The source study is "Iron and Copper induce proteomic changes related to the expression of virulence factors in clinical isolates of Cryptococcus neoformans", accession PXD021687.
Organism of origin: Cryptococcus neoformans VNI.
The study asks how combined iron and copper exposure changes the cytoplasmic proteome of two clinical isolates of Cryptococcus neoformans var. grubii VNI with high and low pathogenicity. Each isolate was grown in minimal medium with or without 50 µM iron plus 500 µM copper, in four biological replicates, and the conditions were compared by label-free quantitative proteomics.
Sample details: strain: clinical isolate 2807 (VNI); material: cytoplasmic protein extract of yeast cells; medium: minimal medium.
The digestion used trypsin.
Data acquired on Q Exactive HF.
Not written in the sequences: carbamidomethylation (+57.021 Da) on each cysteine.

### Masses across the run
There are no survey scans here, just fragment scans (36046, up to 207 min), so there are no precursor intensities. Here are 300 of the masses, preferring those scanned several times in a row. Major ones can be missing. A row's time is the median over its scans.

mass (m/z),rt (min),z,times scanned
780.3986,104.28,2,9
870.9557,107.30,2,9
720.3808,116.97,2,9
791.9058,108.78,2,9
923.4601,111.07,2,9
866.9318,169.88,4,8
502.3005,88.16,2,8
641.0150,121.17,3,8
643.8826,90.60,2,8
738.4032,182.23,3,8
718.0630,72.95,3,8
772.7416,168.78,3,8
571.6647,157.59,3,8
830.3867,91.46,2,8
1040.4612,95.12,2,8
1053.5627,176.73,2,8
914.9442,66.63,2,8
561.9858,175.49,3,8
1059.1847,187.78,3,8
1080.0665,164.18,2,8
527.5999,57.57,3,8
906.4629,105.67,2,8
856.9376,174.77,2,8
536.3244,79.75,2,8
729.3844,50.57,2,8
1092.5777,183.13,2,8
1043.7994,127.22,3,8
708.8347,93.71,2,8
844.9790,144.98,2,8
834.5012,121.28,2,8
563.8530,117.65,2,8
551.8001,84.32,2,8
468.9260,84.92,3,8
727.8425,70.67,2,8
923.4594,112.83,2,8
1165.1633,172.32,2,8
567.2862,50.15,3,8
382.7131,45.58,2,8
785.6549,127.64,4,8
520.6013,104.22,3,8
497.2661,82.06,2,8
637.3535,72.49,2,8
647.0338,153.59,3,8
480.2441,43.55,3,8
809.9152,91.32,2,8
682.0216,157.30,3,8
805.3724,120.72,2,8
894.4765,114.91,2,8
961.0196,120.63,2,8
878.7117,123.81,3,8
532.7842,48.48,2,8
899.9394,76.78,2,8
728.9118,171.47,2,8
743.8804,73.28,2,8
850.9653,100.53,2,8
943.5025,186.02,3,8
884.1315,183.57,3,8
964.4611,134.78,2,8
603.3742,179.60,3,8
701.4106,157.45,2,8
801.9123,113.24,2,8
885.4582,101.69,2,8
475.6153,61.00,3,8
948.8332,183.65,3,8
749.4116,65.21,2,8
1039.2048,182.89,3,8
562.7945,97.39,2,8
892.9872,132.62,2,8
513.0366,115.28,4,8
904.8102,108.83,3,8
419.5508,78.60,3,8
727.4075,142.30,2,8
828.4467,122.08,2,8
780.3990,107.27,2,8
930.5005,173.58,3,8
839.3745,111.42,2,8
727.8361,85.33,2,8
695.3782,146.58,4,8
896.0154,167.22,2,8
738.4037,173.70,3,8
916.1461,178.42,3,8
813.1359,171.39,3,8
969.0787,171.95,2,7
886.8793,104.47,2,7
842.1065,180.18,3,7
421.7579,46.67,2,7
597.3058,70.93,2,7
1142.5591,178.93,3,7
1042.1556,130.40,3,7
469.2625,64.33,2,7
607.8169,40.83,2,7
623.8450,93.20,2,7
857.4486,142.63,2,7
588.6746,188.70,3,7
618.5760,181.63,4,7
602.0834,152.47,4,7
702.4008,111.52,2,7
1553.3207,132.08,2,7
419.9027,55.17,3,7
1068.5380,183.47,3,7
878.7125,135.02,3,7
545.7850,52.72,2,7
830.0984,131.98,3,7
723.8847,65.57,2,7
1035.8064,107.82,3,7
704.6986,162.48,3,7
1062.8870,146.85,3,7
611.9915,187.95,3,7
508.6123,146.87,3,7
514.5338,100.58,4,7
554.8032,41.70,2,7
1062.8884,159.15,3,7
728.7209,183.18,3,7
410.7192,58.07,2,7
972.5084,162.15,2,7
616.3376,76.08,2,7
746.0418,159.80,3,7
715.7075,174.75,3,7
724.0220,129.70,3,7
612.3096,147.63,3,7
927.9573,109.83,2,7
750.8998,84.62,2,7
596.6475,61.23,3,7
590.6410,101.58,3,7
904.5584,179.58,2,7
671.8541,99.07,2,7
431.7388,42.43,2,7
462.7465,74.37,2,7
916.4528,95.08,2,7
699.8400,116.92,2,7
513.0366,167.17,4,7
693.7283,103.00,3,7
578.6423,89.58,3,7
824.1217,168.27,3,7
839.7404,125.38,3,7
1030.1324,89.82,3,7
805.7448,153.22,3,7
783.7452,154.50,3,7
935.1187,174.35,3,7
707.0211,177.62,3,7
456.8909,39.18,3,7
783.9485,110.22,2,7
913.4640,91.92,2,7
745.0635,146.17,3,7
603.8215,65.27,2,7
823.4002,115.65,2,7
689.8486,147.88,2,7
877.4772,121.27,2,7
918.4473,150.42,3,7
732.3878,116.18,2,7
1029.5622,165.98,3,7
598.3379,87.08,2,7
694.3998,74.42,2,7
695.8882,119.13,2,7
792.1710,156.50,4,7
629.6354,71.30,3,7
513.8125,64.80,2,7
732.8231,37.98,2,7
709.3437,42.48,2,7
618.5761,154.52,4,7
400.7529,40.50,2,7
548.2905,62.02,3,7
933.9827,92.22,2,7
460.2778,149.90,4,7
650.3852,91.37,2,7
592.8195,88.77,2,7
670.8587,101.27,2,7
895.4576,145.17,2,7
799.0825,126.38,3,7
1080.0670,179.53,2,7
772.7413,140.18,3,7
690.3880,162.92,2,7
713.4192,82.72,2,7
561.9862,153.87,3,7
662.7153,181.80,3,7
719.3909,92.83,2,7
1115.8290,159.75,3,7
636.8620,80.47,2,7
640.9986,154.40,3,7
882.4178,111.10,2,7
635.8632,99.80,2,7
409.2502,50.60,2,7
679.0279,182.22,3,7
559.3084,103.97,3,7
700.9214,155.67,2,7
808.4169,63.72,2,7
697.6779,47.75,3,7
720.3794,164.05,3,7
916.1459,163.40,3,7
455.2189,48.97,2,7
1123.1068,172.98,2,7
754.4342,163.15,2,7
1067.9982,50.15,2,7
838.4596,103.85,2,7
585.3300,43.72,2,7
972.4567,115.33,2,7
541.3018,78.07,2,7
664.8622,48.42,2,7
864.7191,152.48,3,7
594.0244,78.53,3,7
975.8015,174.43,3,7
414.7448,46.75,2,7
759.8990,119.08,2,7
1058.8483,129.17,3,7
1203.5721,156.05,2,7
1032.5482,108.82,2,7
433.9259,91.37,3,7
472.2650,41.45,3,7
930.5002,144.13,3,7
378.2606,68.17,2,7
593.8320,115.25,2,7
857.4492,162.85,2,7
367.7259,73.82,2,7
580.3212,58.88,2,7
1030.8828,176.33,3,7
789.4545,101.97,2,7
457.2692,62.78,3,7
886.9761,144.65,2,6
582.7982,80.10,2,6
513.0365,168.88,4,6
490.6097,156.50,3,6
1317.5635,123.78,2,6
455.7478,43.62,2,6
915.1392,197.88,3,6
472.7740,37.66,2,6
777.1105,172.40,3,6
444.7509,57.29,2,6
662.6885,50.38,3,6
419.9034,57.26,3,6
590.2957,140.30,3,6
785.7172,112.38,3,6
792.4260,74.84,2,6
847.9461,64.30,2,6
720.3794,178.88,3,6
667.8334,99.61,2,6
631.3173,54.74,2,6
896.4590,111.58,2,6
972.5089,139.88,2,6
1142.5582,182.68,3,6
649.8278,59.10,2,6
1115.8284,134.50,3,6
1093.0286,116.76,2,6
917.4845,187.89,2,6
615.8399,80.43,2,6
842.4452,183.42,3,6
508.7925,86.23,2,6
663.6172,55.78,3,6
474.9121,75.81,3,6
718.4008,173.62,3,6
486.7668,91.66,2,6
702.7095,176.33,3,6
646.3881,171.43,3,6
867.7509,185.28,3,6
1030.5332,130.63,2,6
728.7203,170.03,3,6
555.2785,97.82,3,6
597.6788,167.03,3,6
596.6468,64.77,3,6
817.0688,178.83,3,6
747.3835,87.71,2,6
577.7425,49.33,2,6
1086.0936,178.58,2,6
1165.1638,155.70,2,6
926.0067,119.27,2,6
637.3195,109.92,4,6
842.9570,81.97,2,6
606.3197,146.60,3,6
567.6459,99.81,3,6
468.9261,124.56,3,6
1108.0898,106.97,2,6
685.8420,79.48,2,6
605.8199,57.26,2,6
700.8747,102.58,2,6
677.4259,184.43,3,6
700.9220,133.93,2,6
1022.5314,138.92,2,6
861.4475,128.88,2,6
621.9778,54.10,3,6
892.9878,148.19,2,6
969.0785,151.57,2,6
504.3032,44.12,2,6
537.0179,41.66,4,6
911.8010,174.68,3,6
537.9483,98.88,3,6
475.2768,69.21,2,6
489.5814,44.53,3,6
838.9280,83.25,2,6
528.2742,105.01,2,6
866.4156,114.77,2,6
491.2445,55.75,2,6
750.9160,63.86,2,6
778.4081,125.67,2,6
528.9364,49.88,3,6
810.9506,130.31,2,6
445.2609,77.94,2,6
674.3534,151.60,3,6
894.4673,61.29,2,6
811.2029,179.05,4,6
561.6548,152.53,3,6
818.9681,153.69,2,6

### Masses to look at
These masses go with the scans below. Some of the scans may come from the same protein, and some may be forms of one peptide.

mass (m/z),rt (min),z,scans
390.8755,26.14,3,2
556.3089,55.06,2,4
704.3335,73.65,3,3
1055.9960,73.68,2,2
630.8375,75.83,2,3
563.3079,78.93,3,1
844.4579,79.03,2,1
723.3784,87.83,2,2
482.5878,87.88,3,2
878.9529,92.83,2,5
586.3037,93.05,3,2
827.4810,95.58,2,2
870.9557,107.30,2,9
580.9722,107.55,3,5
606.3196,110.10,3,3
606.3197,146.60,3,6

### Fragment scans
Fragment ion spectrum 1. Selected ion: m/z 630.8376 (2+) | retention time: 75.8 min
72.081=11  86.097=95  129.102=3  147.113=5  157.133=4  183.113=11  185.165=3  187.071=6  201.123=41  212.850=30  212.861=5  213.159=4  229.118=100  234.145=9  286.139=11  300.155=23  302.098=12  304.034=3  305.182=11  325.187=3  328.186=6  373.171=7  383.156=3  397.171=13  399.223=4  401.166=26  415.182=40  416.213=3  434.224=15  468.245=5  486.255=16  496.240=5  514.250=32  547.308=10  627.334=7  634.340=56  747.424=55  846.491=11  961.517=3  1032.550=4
Best hit: LDADVISIEASK
Match confidence: secure, 99%
Fragment annotation: 229.12: b2 | 86.10: imm. L/I | 634.34: y6 | 747.42: y7 | 201.12: a2 | 415.18: b4 | 514.25: b5 | 401.17: int DADV | 300.16: b3 | 486.26: a5 | 434.22: y4 | 397.17: b4-H2O | 302.10: int DAD | 72.08: imm. V | 305.18: y3 | 286.14: int ADV | 846.49: y8 | 547.31: y5 | 234.15: y2 | 627.33: b6 | 187.07: int DA | 328.19: int DVI | 147.11: y1 | 496.24: b5-H2O | 213.16: int VI | 399.22: int ADVI | 1032.55: y10 | 185.17: int VI-CO | 129.10: y1-H2O | 416.21: y4-H2O | 961.52: y9

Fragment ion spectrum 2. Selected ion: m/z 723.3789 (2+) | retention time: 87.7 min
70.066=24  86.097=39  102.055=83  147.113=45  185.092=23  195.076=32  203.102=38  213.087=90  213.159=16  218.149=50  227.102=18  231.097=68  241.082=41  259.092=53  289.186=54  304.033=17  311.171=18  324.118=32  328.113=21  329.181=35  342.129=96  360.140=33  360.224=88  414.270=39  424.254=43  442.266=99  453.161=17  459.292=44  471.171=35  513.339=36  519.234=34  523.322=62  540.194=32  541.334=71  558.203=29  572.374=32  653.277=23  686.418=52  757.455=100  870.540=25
Best hit: ETEESLANLVAAAK
Match confidence: secure, 99%
Fragment annotation: 757.46: y8 | 442.27: y5-NH3 | 342.13: b3-H2O | 213.09: b2-H2O | 360.22: y4 | 102.06: a1 | 231.10: b2 | 289.19: y3 | 259.09: int EE | 686.42: y7 | 218.15: y2 | 147.11: y1 | 459.29: y5 | 241.08: int EE-H2O | 86.10: imm. L/I | 203.10: a2 | 471.17: b4-H2O | 360.14: b3 | 572.37: y6 | 558.20: b5-H2O | 870.54: y9 | 213.16: int LV

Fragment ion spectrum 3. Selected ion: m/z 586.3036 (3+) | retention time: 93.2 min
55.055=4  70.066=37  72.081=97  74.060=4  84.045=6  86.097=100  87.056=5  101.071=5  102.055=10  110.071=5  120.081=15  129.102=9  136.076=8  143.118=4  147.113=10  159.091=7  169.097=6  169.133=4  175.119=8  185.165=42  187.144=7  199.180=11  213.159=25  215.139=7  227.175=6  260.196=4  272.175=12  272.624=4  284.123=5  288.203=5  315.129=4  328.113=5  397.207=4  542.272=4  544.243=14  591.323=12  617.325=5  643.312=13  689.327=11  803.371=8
Best hit: VLPADLM(+15.99)VVNPDCGLK
Match confidence: probable, 90%
Fragment annotation: 86.10: imm. L/I | 72.08: imm. V | 185.17: a2 | 70.07: imm. P | 213.16: b2 | 544.24: int PADLM(+15.99) | 643.31: int PADLM(+15.99)V | 689.33: y6 | 147.11: y1 | 129.10: y1-H2O | 803.37: y7 | 169.10: int PA | 87.06: imm. N | 284.12: int PAD | 74.06: y1(2+) | 397.21: int LPAD | 260.20: y2

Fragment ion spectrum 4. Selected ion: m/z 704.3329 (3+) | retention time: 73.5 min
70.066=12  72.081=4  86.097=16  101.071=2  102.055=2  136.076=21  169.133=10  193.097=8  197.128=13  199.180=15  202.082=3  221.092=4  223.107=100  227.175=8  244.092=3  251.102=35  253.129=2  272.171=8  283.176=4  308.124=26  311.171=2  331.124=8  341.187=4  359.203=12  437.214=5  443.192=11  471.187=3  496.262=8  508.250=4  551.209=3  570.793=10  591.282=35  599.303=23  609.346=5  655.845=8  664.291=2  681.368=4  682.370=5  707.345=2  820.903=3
Best hit: SYGYSNEIGPGVYDIHSPR
Match confidence: secure, 99%
Fragment annotation: 223.11: a2 | 251.10: b2 | 308.12: b3 | 599.30: y11(2+) | 136.08: imm. Y | 86.10: imm. L/I | 70.07: imm. P | 359.20: y3 | 443.19: a4 | 570.79: y10(2+) | 655.85: y12(2+) | 193.10: int YG-CO | 331.12: int SNE | 496.26: y4 | 272.17: y2 | 609.35: y5 | 221.09: int YG | 72.08: imm. V | 471.19: b4 | 244.09: int NE | 202.08: int SN | 820.90: y15(2+) | 102.06: imm. E | 707.35: y6-NH3 | 311.17: int GPGV

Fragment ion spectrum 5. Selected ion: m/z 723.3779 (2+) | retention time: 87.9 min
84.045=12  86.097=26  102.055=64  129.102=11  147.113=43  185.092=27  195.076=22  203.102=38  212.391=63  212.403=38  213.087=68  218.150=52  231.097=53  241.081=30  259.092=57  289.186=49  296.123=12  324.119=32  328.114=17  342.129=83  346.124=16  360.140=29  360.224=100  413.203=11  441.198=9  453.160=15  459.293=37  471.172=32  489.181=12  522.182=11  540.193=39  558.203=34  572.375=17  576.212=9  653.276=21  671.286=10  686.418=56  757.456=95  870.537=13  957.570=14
The same precursor as scan 2 and at about the same time. The peaks in common include that scan's y2, y3, y4, y5, y6, y7, y8 and y9.
Best hit: ETEESLANLVAAAK
Match confidence: secure, 99%
Fragment annotation: 360.22: y4 | 757.46: y8 | 342.13: b3-H2O | 213.09: b2-H2O | 102.06: a1 | 259.09: int EE | 686.42: y7 | 231.10: b2 | 218.15: y2 | 289.19: y3 | 147.11: y1 | 203.10: a2 | 459.29: y5 | 558.20: b5-H2O | 471.17: b4-H2O | 241.08: int EE-H2O | 360.14: b3 | 86.10: imm. L/I | 572.38: y6 | 328.11: int EES-H2O | 346.12: int EES | 957.57: y10 | 870.54: y9 | 489.18: b4 | 84.05: imm. E-H2O | 129.10: y1-H2O | 671.29: b6-H2O | 576.21: b5

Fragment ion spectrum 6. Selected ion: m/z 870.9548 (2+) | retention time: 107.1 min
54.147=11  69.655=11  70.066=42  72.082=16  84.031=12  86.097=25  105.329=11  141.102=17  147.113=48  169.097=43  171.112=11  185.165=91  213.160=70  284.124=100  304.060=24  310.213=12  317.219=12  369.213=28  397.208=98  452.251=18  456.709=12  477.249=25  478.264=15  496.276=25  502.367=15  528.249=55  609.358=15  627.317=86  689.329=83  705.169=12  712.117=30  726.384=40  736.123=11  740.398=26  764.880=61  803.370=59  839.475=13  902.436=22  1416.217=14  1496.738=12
Compared with scan 3, this peptide measures about 15.99 Da lighter. Recurring here: that scan's b2, y1, y6 and y7.
Best hit: VLPADLMVVNPDCGLK
Match confidence: secure, 99%
Fragment annotation: 284.12: int PAD | 397.21: int LPAD | 185.17: a2 | 627.32: int PADLMV | 689.33: y6 | 213.16: b2 | 764.88: y14(2+) | 803.37: y7 | 528.25: int PADLM | 147.11: y1 | 169.10: int PA | 70.07: imm. P | 740.40: b7 | 86.10: imm. L/I | 477.25: y4 | 496.28: b5 | 902.44: y8 | 141.10: int PA-CO | 72.08: imm. V | 609.36: b6 | 478.26: b5-H2O | 839.48: b8 | 317.22: y3 | 310.21: b3 | 171.11: int GL

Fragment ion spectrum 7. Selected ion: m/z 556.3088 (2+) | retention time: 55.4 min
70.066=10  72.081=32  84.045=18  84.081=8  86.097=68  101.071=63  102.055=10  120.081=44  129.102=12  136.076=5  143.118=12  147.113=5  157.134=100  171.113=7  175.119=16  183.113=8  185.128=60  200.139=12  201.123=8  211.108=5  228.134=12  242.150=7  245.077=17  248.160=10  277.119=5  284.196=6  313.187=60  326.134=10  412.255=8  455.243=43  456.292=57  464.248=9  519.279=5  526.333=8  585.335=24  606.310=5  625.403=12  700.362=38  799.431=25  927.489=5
Best hit: AIQVDEPAIR
Match confidence: secure, 99%
Fragment annotation: 157.13: a2 | 86.10: imm. L/I | 101.07: imm. Q | 313.19: b3 | 185.13: b2 | 456.29: y4 | 455.24: y8-H2O(2+) | 700.36: y6 | 72.08: imm. V | 799.43: y7 | 585.34: y5 | 84.05: imm. E-H2O | 245.08: int DE | 175.12: y1 | 200.14: int QV-CO | 228.13: int QV | 102.06: imm. E | 70.07: imm. P | 464.25: y8(2+) | 412.26: b4 | 242.15: int IQ | 927.49: y8

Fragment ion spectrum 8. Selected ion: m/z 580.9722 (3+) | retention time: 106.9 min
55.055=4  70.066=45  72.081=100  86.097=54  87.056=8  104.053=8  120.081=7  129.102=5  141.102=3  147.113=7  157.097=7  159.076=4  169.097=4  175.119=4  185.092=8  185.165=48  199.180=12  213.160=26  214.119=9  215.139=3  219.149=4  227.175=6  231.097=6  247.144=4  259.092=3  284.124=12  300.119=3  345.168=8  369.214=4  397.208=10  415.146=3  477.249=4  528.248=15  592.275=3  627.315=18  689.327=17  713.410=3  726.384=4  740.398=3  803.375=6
Same neutral mass as scan 6, in a different charge state and at about the same time. Shared peaks include scan 6's b2, b7, y1, y4, y6 and y7.
Best hit: VLPADLMVVNPDCGLK
Match confidence: probable, 90%
Fragment annotation: 72.08: imm. V | 86.10: imm. L/I | 185.17: a2 | 70.07: imm. P | 213.16: b2 | 627.32: int PADLMV | 689.33: y6 | 528.25: int PADLM | 284.12: int PAD | 397.21: int LPAD | 214.12: int VN | 104.05: imm. M | 87.06: imm. N | 345.17: y6(2+) | 147.11: y1 | 803.38: y7 | 129.10: y1-H2O | 169.10: int PA | 477.25: y4 | 740.40: b7 | 592.28: y5 | 141.10: int PA-CO

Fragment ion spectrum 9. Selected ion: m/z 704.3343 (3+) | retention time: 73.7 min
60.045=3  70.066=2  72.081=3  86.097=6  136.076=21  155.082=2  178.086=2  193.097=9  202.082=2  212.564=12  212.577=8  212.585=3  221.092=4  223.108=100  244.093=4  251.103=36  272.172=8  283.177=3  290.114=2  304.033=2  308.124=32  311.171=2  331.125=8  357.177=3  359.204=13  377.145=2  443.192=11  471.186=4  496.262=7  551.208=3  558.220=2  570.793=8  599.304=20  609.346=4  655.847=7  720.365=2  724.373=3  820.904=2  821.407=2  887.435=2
Same precursor as scan 4 and at about the same time. Recurring here: scan 4's y2, y3, y4, y5, y10(2+), y11(2+), y12(2+) and y15(2+).
Best hit: SYGYSNEIGPGVYDIHSPR
Match confidence: secure, 99%
Fragment annotation: 223.11: a2 | 251.10: b2 | 308.12: b3 | 136.08: imm. Y | 599.30: y11(2+) | 359.20: y3 | 443.19: a4 | 193.10: int YG-CO | 331.13: int SNE | 272.17: y2 | 570.79: y10(2+) | 655.85: y12(2+) | 496.26: y4 | 86.10: imm. L/I | 221.09: int YG | 609.35: y5 | 471.19: b4 | 244.09: int NE | 72.08: imm. V | 724.37: y6 | 357.18: int NEI | 60.05: a1 | 70.07: imm. P | 821.41: y15(2+)+i | 155.08: int GP | 202.08: int SN | 820.90: y15(2+) | 720.37: y13(2+) | 887.44: y7 | 558.22: b5 | 290.11: b3-H2O | 311.17: int GPGV

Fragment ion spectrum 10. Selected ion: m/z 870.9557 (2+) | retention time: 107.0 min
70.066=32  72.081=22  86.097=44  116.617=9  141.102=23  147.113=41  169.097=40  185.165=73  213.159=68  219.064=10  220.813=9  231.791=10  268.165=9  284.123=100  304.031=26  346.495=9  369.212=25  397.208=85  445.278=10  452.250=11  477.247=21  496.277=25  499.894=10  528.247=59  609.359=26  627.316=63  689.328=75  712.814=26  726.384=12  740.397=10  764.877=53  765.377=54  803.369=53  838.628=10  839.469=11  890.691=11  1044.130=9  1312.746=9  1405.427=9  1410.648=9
Same precursor as scan 6 and at about the same time. The peaks in common include scan 6's b6, b7, b8, y1, y4, y6, y7 and y14(2+).
Best hit: VLPADLMVVNPDCGLK
Match confidence: secure, 99%
Fragment annotation: 284.12: int PAD | 397.21: int LPAD | 689.33: y6 | 185.17: a2 | 213.16: b2 | 627.32: int PADLMV | 528.25: int PADLM | 765.38: y14(2+)+i | 803.37: y7 | 764.88: y14(2+) | 86.10: imm. L/I | 147.11: y1 | 169.10: int PA | 70.07: imm. P | 609.36: b6 | 496.28: b5 | 141.10: int PA-CO | 72.08: imm. V | 477.25: y4 | 839.47: b8 | 740.40: b7

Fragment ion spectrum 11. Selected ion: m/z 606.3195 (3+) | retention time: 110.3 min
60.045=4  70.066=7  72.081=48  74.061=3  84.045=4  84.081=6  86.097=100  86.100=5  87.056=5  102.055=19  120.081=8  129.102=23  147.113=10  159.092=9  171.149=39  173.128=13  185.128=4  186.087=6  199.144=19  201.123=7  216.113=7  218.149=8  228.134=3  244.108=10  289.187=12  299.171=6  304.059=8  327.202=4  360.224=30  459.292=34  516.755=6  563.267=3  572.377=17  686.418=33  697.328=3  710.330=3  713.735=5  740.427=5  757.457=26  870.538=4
Compared with scan 2, the neutral mass is about 371.19 Da heavier. The peaks in common include that scan's y2, y3, y4, y5, y6, y7, y8 and y9.
Best hit: GWKETEESLANLVAAAK
Match confidence: secure, 99%
Fragment annotation: 86.10: imm. L/I | 72.08: imm. V | 459.29: y5 | 686.42: y7 | 360.22: y4 | 757.46: y8 | 129.10: y1-H2O | 102.06: imm. E | 572.38: y6 | 289.19: y3 | 244.11: b2 | 147.11: y1 | 159.09: imm. W | 218.15: y2 | 216.11: a2 | 201.12: y2-NH3 | 84.08: imm. K-NH3 | 299.17: int LAN | 186.09: int AN | 740.43: y8-NH3 | 87.06: imm. N | 327.20: int NLV | 84.05: imm. E-H2O | 60.05: imm. S | 870.54: y9 | 185.13: int LA | 74.06: y1(2+) | 228.13: int NL

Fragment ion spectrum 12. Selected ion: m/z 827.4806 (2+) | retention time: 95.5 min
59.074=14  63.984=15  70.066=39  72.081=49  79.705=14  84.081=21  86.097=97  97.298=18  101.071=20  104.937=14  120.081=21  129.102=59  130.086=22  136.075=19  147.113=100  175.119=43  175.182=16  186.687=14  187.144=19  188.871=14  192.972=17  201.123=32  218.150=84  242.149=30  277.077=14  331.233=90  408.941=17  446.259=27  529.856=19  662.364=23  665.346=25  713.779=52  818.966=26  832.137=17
Best hit: QLALALRDEVVDLAK
Match confidence: probable, 90%
Fragment annotation: 147.11: y1 | 86.10: imm. L/I | 331.23: y3 | 218.15: y2 | 129.10: y1-H2O | 72.08: imm. V | 201.12: y2-NH3 | 242.15: b2 | 446.26: y4 | 818.97: precursor-NH3(2+) | 662.36: b12(2+) | 130.09: y1-NH3 | 84.08: imm. K-NH3 | 101.07: a1

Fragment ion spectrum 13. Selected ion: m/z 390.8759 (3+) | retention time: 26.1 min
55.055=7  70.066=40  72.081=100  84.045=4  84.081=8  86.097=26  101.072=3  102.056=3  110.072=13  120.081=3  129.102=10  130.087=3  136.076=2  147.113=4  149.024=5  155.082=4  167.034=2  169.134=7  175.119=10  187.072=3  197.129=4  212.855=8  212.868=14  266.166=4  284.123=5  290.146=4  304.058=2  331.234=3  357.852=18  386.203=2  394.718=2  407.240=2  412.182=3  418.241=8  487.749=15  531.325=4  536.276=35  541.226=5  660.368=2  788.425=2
Best hit: VPGEQEIKDR
Match confidence: secure, 99%
Fragment annotation: 72.08: imm. V | 70.07: imm. P | 536.28: y9(2+) | 86.10: imm. L/I | 357.85: y9(3+) | 487.75: y8(2+) | 175.12: y1 | 418.24: y3 | 84.08: imm. K-NH3 | 169.13: a2 | 541.23: int PGEQE | 284.12: int PGE | 531.33: y4 | 197.13: b2 | 155.08: int PG | 290.15: y2 | 84.05: imm. E-H2O | 266.17: y4(2+) | 102.06: imm. E | 412.18: int PGEQ | 101.07: imm. Q | 187.07: int GE | 660.37: y5 | 394.72: y6(2+) | 788.43: y6 | 386.20: y6-NH3(2+)

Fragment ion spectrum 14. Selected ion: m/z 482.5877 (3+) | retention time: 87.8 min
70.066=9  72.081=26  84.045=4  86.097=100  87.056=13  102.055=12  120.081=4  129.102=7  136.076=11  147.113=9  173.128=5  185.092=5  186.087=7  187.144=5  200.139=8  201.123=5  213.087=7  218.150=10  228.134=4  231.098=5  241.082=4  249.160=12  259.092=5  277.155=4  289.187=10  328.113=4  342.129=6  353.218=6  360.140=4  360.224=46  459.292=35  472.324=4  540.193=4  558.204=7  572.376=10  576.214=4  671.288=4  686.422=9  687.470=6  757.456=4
Same neutral mass as scan 5, in a different charge state and at about the same time. The peaks in common include that scan's y1, y2, y3, y4, y5, y6, y7 and y8.
Best hit: ETEESLANLVAAAK
Match confidence: secure, 99%
Fragment annotation: 86.10: imm. L/I | 360.22: y4 | 459.29: y5 | 72.08: imm. V | 87.06: imm. N | 102.06: a1 | 218.15: y2 | 572.38: y6 | 289.19: y3 | 147.11: y1 | 686.42: y7 | 200.14: y2-H2O | 213.09: b2-H2O | 558.20: b5-H2O | 186.09: int AN | 129.10: y1-H2O | 342.13: b3-H2O | 201.12: y2-NH3 | 259.09: int EE | 231.10: b2 | 757.46: y8 | 241.08: int EE-H2O | 576.21: b5 | 360.14: b3 | 228.13: int NL | 671.29: b6-H2O | 84.05: imm. E-H2O

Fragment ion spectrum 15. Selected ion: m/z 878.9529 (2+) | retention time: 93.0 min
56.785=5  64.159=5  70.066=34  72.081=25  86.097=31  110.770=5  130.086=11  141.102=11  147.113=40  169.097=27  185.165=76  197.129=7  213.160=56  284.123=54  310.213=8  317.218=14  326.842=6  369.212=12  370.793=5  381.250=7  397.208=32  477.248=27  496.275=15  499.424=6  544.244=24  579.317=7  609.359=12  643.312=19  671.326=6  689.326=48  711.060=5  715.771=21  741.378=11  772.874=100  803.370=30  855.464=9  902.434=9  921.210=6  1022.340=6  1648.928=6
The same neutral mass as scan 3, in a different charge state and at about the same time. Shared peaks include that scan's b2, y1, y6 and y7.
Best hit: VLPADLM(+15.99)VVNPDCGLK
Match confidence: secure, 99%
Fragment annotation: 772.87: y14(2+) | 185.17: a2 | 213.16: b2 | 284.12: int PAD | 689.33: y6 | 147.11: y1 | 70.07: imm. P | 397.21: int LPAD | 86.10: imm. L/I | 803.37: y7 | 169.10: int PA | 477.25: y4 | 72.08: imm. V | 544.24: int PADLM(+15.99) | 643.31: int PADLM(+15.99)V | 496.28: b5 | 317.22: y3 | 609.36: b6 | 141.10: int PA-CO | 130.09: y1-NH3 | 902.43: y8 | 855.46: b8 | 310.21: b3 | 381.25: b4

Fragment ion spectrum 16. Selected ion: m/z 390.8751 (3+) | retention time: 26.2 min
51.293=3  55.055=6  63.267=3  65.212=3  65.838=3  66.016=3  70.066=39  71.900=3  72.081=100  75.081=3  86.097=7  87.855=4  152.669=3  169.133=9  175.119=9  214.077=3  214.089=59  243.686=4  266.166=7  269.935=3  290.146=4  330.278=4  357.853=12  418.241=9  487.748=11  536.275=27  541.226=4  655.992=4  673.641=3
The same precursor as scan 13 and at about the same time. The peaks in common include that scan's y1, y2, y3, y4(2+), y8(2+), y9(2+) and y9(3+).
Best hit: VPGEQEIKDR
Match confidence: secure, 99%
Fragment annotation: 72.08: imm. V | 70.07: imm. P | 536.28: y9(2+) | 357.85: y9(3+) | 487.75: y8(2+) | 169.13: a2 | 175.12: y1 | 418.24: y3 | 266.17: y4(2+) | 86.10: imm. L/I | 541.23: int PGEQE | 290.15: y2

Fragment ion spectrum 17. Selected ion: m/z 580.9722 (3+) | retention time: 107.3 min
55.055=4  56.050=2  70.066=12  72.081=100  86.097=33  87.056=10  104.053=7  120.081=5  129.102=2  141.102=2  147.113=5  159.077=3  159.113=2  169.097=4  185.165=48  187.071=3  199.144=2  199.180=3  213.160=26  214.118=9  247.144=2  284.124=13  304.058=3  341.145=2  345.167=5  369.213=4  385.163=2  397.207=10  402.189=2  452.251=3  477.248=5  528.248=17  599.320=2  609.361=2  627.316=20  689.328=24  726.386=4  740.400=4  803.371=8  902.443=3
The same precursor as scan 8 and at about the same time. The peaks in common include scan 8's b2, b7, y1, y4, y6, y6(2+) and y7.
Best hit: VLPADLMVVNPDCGLK
Match confidence: secure, 99%
Fragment annotation: 72.08: imm. V | 185.17: a2 | 86.10: imm. L/I | 213.16: b2 | 689.33: y6 | 627.32: int PADLMV | 528.25: int PADLM | 284.12: int PAD | 70.07: imm. P | 397.21: int LPAD | 87.06: imm. N | 214.12: int VN | 803.37: y7 | 104.05: imm. M | 147.11: y1 | 477.25: y4 | 345.17: y6(2+) | 169.10: int PA | 740.40: b7 | 187.07: int AD | 159.08: int AD-CO | 902.44: y8 | 129.10: y1-H2O | 199.14: int VV | 609.36: b6 | 141.10: int PA-CO | 159.11: y3(2+) | 402.19: y7(2+)

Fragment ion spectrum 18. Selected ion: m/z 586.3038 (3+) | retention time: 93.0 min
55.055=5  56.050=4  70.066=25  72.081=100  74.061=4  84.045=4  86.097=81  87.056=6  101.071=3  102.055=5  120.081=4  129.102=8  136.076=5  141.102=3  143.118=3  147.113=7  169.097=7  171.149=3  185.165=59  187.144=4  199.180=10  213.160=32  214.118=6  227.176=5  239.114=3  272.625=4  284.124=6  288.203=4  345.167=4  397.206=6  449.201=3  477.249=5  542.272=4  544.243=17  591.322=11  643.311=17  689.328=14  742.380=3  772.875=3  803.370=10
The same precursor as scan 3 and at about the same time. Recurring here: scan 3's b2, y1, y1(2+), y6 and y7.
Best hit: VLPADLM(+15.99)VVNPDCGLK
Match confidence: probable, 90%
Fragment annotation: 72.08: imm. V | 86.10: imm. L/I | 185.17: a2 | 213.16: b2 | 70.07: imm. P | 643.31: int PADLM(+15.99)V | 544.24: int PADLM(+15.99) | 689.33: y6 | 803.37: y7 | 129.10: y1-H2O | 147.11: y1 | 169.10: int PA | 397.21: int LPAD | 87.06: imm. N | 284.12: int PAD | 214.12: int VN | 477.25: y4 | 74.06: y1(2+) | 345.17: y6(2+) | 772.88: y14(2+) | 141.10: int PA-CO

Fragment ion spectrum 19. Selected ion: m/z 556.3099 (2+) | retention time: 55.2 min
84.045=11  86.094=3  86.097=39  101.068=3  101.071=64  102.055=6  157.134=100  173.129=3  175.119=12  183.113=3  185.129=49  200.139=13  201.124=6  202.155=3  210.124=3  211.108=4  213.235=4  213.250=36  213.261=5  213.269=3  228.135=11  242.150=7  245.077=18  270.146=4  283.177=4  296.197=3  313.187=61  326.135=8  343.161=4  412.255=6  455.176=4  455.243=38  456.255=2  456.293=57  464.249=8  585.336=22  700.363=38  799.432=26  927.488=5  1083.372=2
Same precursor as scan 7 and at about the same time. The peaks in common include scan 7's b4, y1, y4, y5, y6, y7, y8 and y8(2+).
Best hit: AIQVDEPAIR
Match confidence: secure, 99%
Fragment annotation: 157.13: a2 | 101.07: imm. Q | 313.19: b3 | 456.29: y4 | 185.13: b2 | 86.10: imm. L/I | 455.24: y8-H2O(2+) | 700.36: y6 | 799.43: y7 | 585.34: y5 | 245.08: int DE | 200.14: int QV-CO | 175.12: y1 | 84.05: imm. E-H2O | 228.14: int QV | 464.25: y8(2+) | 242.15: int IQ | 412.26: b4 | 102.06: imm. E | 927.49: y8 | 343.16: int QVD

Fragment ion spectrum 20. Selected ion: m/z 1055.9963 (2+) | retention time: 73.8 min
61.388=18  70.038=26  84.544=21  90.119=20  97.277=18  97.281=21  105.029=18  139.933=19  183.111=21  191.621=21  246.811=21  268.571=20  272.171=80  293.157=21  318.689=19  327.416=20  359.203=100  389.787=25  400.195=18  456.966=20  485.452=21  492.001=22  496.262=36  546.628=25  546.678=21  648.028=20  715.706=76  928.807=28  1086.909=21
Same neutral mass as scan 4, at another charge and at about the same time. The peaks in common include scan 4's y2, y3 and y4.
Best hit: SYGYSNEIGPGVYDIHSPR
Match confidence: uncertain, 60%
Other candidates: other - uncertain, 40%
Fragment annotation: 359.20: y3 | 272.17: y2 | 496.26: y4

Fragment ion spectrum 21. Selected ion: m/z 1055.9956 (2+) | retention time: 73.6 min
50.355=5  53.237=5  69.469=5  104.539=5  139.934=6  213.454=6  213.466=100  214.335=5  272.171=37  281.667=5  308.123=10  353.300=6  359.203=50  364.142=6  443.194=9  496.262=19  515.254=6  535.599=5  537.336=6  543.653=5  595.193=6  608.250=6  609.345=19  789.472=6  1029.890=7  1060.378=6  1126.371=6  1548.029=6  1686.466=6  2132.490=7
The same neutral mass as scan 4, at another charge and at about the same time. The peaks in common include scan 4's b3, y2, y3, y4 and y5.
Best hit: SYGYSNEIGPGVYDIHSPR
Match confidence: probable, 90%
Fragment annotation: 359.20: y3 | 272.17: y2 | 496.26: y4 | 609.35: y5 | 308.12: b3

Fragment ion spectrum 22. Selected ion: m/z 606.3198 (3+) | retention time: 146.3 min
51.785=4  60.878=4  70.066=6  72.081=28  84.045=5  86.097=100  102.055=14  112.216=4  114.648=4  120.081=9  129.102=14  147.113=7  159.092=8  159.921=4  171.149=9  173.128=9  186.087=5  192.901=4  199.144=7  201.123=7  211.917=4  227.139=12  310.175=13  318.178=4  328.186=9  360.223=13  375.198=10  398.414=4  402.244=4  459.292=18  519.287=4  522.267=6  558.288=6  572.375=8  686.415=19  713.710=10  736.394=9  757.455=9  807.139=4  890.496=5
The same precursor as scan 11, but 36 min later. Recurring here: that scan's y1, y4, y5, y6, y7 and y8.
Best hit: GWKETEESLANLVAAAK
Match confidence: probable, 90%
Fragment annotation: 86.10: imm. L/I | 72.08: imm. V | 686.42: y7 | 459.29: y5 | 102.06: imm. E | 129.10: y1-H2O | 360.22: y4 | 757.46: y8 | 159.09: imm. W | 572.38: y6 | 147.11: y1 | 201.12: y2-NH3 | 84.05: imm. E-H2O | 186.09: int AN

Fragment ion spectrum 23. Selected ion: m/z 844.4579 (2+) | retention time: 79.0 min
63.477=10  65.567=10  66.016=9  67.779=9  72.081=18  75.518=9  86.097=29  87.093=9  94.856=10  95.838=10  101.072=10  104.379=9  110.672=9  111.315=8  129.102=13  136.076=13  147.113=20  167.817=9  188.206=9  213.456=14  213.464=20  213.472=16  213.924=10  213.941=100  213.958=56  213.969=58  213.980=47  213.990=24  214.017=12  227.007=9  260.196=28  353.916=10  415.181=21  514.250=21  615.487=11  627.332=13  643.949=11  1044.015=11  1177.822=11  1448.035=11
Compared with scan 1, the neutral mass is about 427.24 Da heavier. The peaks in common include that scan's b4, b5, b6 and y1.
Best hit: LDADVISIEASKADLK
Match confidence: probable, 90%
Fragment annotation: 86.10: imm. L/I | 260.20: y2 | 415.18: b4 | 514.25: b5 | 147.11: y1 | 72.08: imm. V | 129.10: y1-H2O | 627.33: b6

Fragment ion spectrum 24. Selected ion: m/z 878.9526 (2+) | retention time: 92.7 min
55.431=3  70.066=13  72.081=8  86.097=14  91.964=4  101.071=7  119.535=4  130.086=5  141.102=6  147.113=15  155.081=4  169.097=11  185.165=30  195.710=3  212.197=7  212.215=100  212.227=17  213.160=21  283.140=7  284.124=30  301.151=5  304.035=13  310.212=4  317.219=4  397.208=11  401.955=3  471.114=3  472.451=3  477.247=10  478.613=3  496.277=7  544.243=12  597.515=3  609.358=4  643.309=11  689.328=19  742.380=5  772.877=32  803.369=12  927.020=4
Same precursor as scan 15 and at about the same time. Recurring here: that scan's b5, b6, y1, y3, y4, y6, y7 and y14(2+).
Best hit: VLPADLM(+15.99)VVNPDCGLK
Match confidence: secure, 99%
Fragment annotation: 772.88: y14(2+) | 284.12: int PAD | 185.17: a2 | 213.16: b2 | 689.33: y6 | 147.11: y1 | 86.10: imm. L/I | 70.07: imm. P | 803.37: y7 | 544.24: int PADLM(+15.99) | 397.21: int LPAD | 643.31: int PADLM(+15.99)V | 169.10: int PA | 477.25: y4 | 72.08: imm. V | 496.28: b5 | 141.10: int PA-CO | 130.09: y1-NH3 | 310.21: b3 | 609.36: b6 | 317.22: y3

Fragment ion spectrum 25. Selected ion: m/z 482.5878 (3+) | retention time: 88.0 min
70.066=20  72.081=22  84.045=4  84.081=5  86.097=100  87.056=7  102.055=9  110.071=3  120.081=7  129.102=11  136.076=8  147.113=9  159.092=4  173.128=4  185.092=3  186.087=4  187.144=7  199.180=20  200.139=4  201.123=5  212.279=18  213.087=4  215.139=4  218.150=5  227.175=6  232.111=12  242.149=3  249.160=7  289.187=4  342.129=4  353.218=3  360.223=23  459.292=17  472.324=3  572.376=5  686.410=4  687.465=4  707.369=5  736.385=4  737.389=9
Same precursor as scan 14 and at about the same time. Shared peaks include that scan's y1, y2, y3, y4, y5 and y6.
Best hit: ETEESLANLVAAAK
Match confidence: secure, 99%
Fragment annotation: 86.10: imm. L/I | 360.22: y4 | 72.08: imm. V | 459.29: y5 | 129.10: y1-H2O | 147.11: y1 | 102.06: a1 | 87.06: imm. N | 84.08: imm. K-NH3 | 201.12: y2-NH3 | 218.15: y2 | 572.38: y6 | 342.13: b3-H2O | 200.14: y2-H2O | 289.19: y3 | 84.05: imm. E-H2O | 213.09: b2-H2O | 186.09: int AN | 242.15: int VAA

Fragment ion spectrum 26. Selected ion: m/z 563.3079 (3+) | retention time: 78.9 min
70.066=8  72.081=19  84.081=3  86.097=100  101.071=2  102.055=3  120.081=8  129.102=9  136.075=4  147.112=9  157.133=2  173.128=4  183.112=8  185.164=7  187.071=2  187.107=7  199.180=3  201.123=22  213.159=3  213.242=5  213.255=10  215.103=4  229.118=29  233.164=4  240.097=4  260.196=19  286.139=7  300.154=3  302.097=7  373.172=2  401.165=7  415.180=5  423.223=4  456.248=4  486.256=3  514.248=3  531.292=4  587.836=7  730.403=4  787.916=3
Same neutral mass as scan 23, at another charge and at about the same time. The peaks in common include scan 23's b4, b5, y1 and y2.
Best hit: LDADVISIEASKADLK
Match confidence: secure, 99%
Fragment annotation: 86.10: imm. L/I | 229.12: b2 | 201.12: a2 | 72.08: imm. V | 260.20: y2 | 147.11: y1 | 129.10: y1-H2O | 286.14: int ADV | 185.16: int VI-CO | 187.11: int DV-CO | 302.10: int DAD | 401.17: int DADV | 587.84: y11(2+) | 415.18: b4 | 730.40: y14(2+) | 531.29: y10(2+) | 215.10: int DV | 514.25: b5 | 213.16: int VI | 300.15: b3 | 486.26: a5 | 102.06: imm. E | 84.08: imm. K-NH3 | 787.92: y15(2+) | 187.07: int DA

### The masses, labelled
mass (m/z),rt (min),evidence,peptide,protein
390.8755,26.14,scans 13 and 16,VPGEQEIKDR,5-methyltetrahydropteroyltriglutamate--homocysteine S-methyltransferase (J9VXF1)
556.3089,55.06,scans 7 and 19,AIQVDEPAIR,5-methyltetrahydropteroyltriglutamate--homocysteine S-methyltransferase (J9VXF1)
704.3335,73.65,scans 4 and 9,SYGYSNEIGPGVYDIHSPR,5-methyltetrahydropteroyltriglutamate--homocysteine S-methyltransferase (J9VXF1)
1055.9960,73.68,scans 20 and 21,SYGYSNEIGPGVYDIHSPR,5-methyltetrahydropteroyltriglutamate--homocysteine S-methyltransferase (J9VXF1)
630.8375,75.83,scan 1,LDADVISIEASK,5-methyltetrahydropteroyltriglutamate--homocysteine S-methyltransferase (J9VXF1)
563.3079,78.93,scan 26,LDADVISIEASKADLK,5-methyltetrahydropteroyltriglutamate--homocysteine S-methyltransferase (J9VXF1)
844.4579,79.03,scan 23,LDADVISIEASKADLK,5-methyltetrahydropteroyltriglutamate--homocysteine S-methyltransferase (J9VXF1)
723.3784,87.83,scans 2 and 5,ETEESLANLVAAAK,5-methyltetrahydropteroyltriglutamate--homocysteine S-methyltransferase (J9VXF1)
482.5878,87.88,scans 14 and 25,ETEESLANLVAAAK,5-methyltetrahydropteroyltriglutamate--homocysteine S-methyltransferase (J9VXF1)
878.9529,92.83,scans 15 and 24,VLPADLM(+15.99)VVNPDCGLK,5-methyltetrahydropteroyltriglutamate--homocysteine S-methyltransferase (J9VXF1)
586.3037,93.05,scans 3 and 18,VLPADLM(+15.99)VVNPDCGLK,5-methyltetrahydropteroyltriglutamate--homocysteine S-methyltransferase (J9VXF1)
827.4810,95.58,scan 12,QLALALRDEVVDLAK,5-methyltetrahydropteroyltriglutamate--homocysteine S-methyltransferase (J9VXF1)
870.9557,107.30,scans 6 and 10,VLPADLMVVNPDCGLK,5-methyltetrahydropteroyltriglutamate--homocysteine S-methyltransferase (J9VXF1)
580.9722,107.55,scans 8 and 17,VLPADLMVVNPDCGLK,5-methyltetrahydropteroyltriglutamate--homocysteine S-methyltransferase (J9VXF1)
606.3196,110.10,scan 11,GWKETEESLANLVAAAK,5-methyltetrahydropteroyltriglutamate--homocysteine S-methyltransferase (J9VXF1)
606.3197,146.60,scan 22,GWKETEESLANLVAAAK,5-methyltetrahydropteroyltriglutamate--homocysteine S-methyltransferase (J9VXF1)

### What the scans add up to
- Scans 1, 2, 3, 4, 5, 6, 7, 8, 9, 10, 11, 12, 13, 14, 15, 16, 17, 18, 19, 21, 22, 23, 24, 25 and 26: 9 peptides of 5-methyltetrahydropteroyltriglutamate--homocysteine S-methyltransferase (CNAG_01890, J9VXF1). These scans cover residues 584-598, 603-612, 665-680, 687-715, 722-737 and 740-756 of its 763 residues. Scan 20 may belong here too.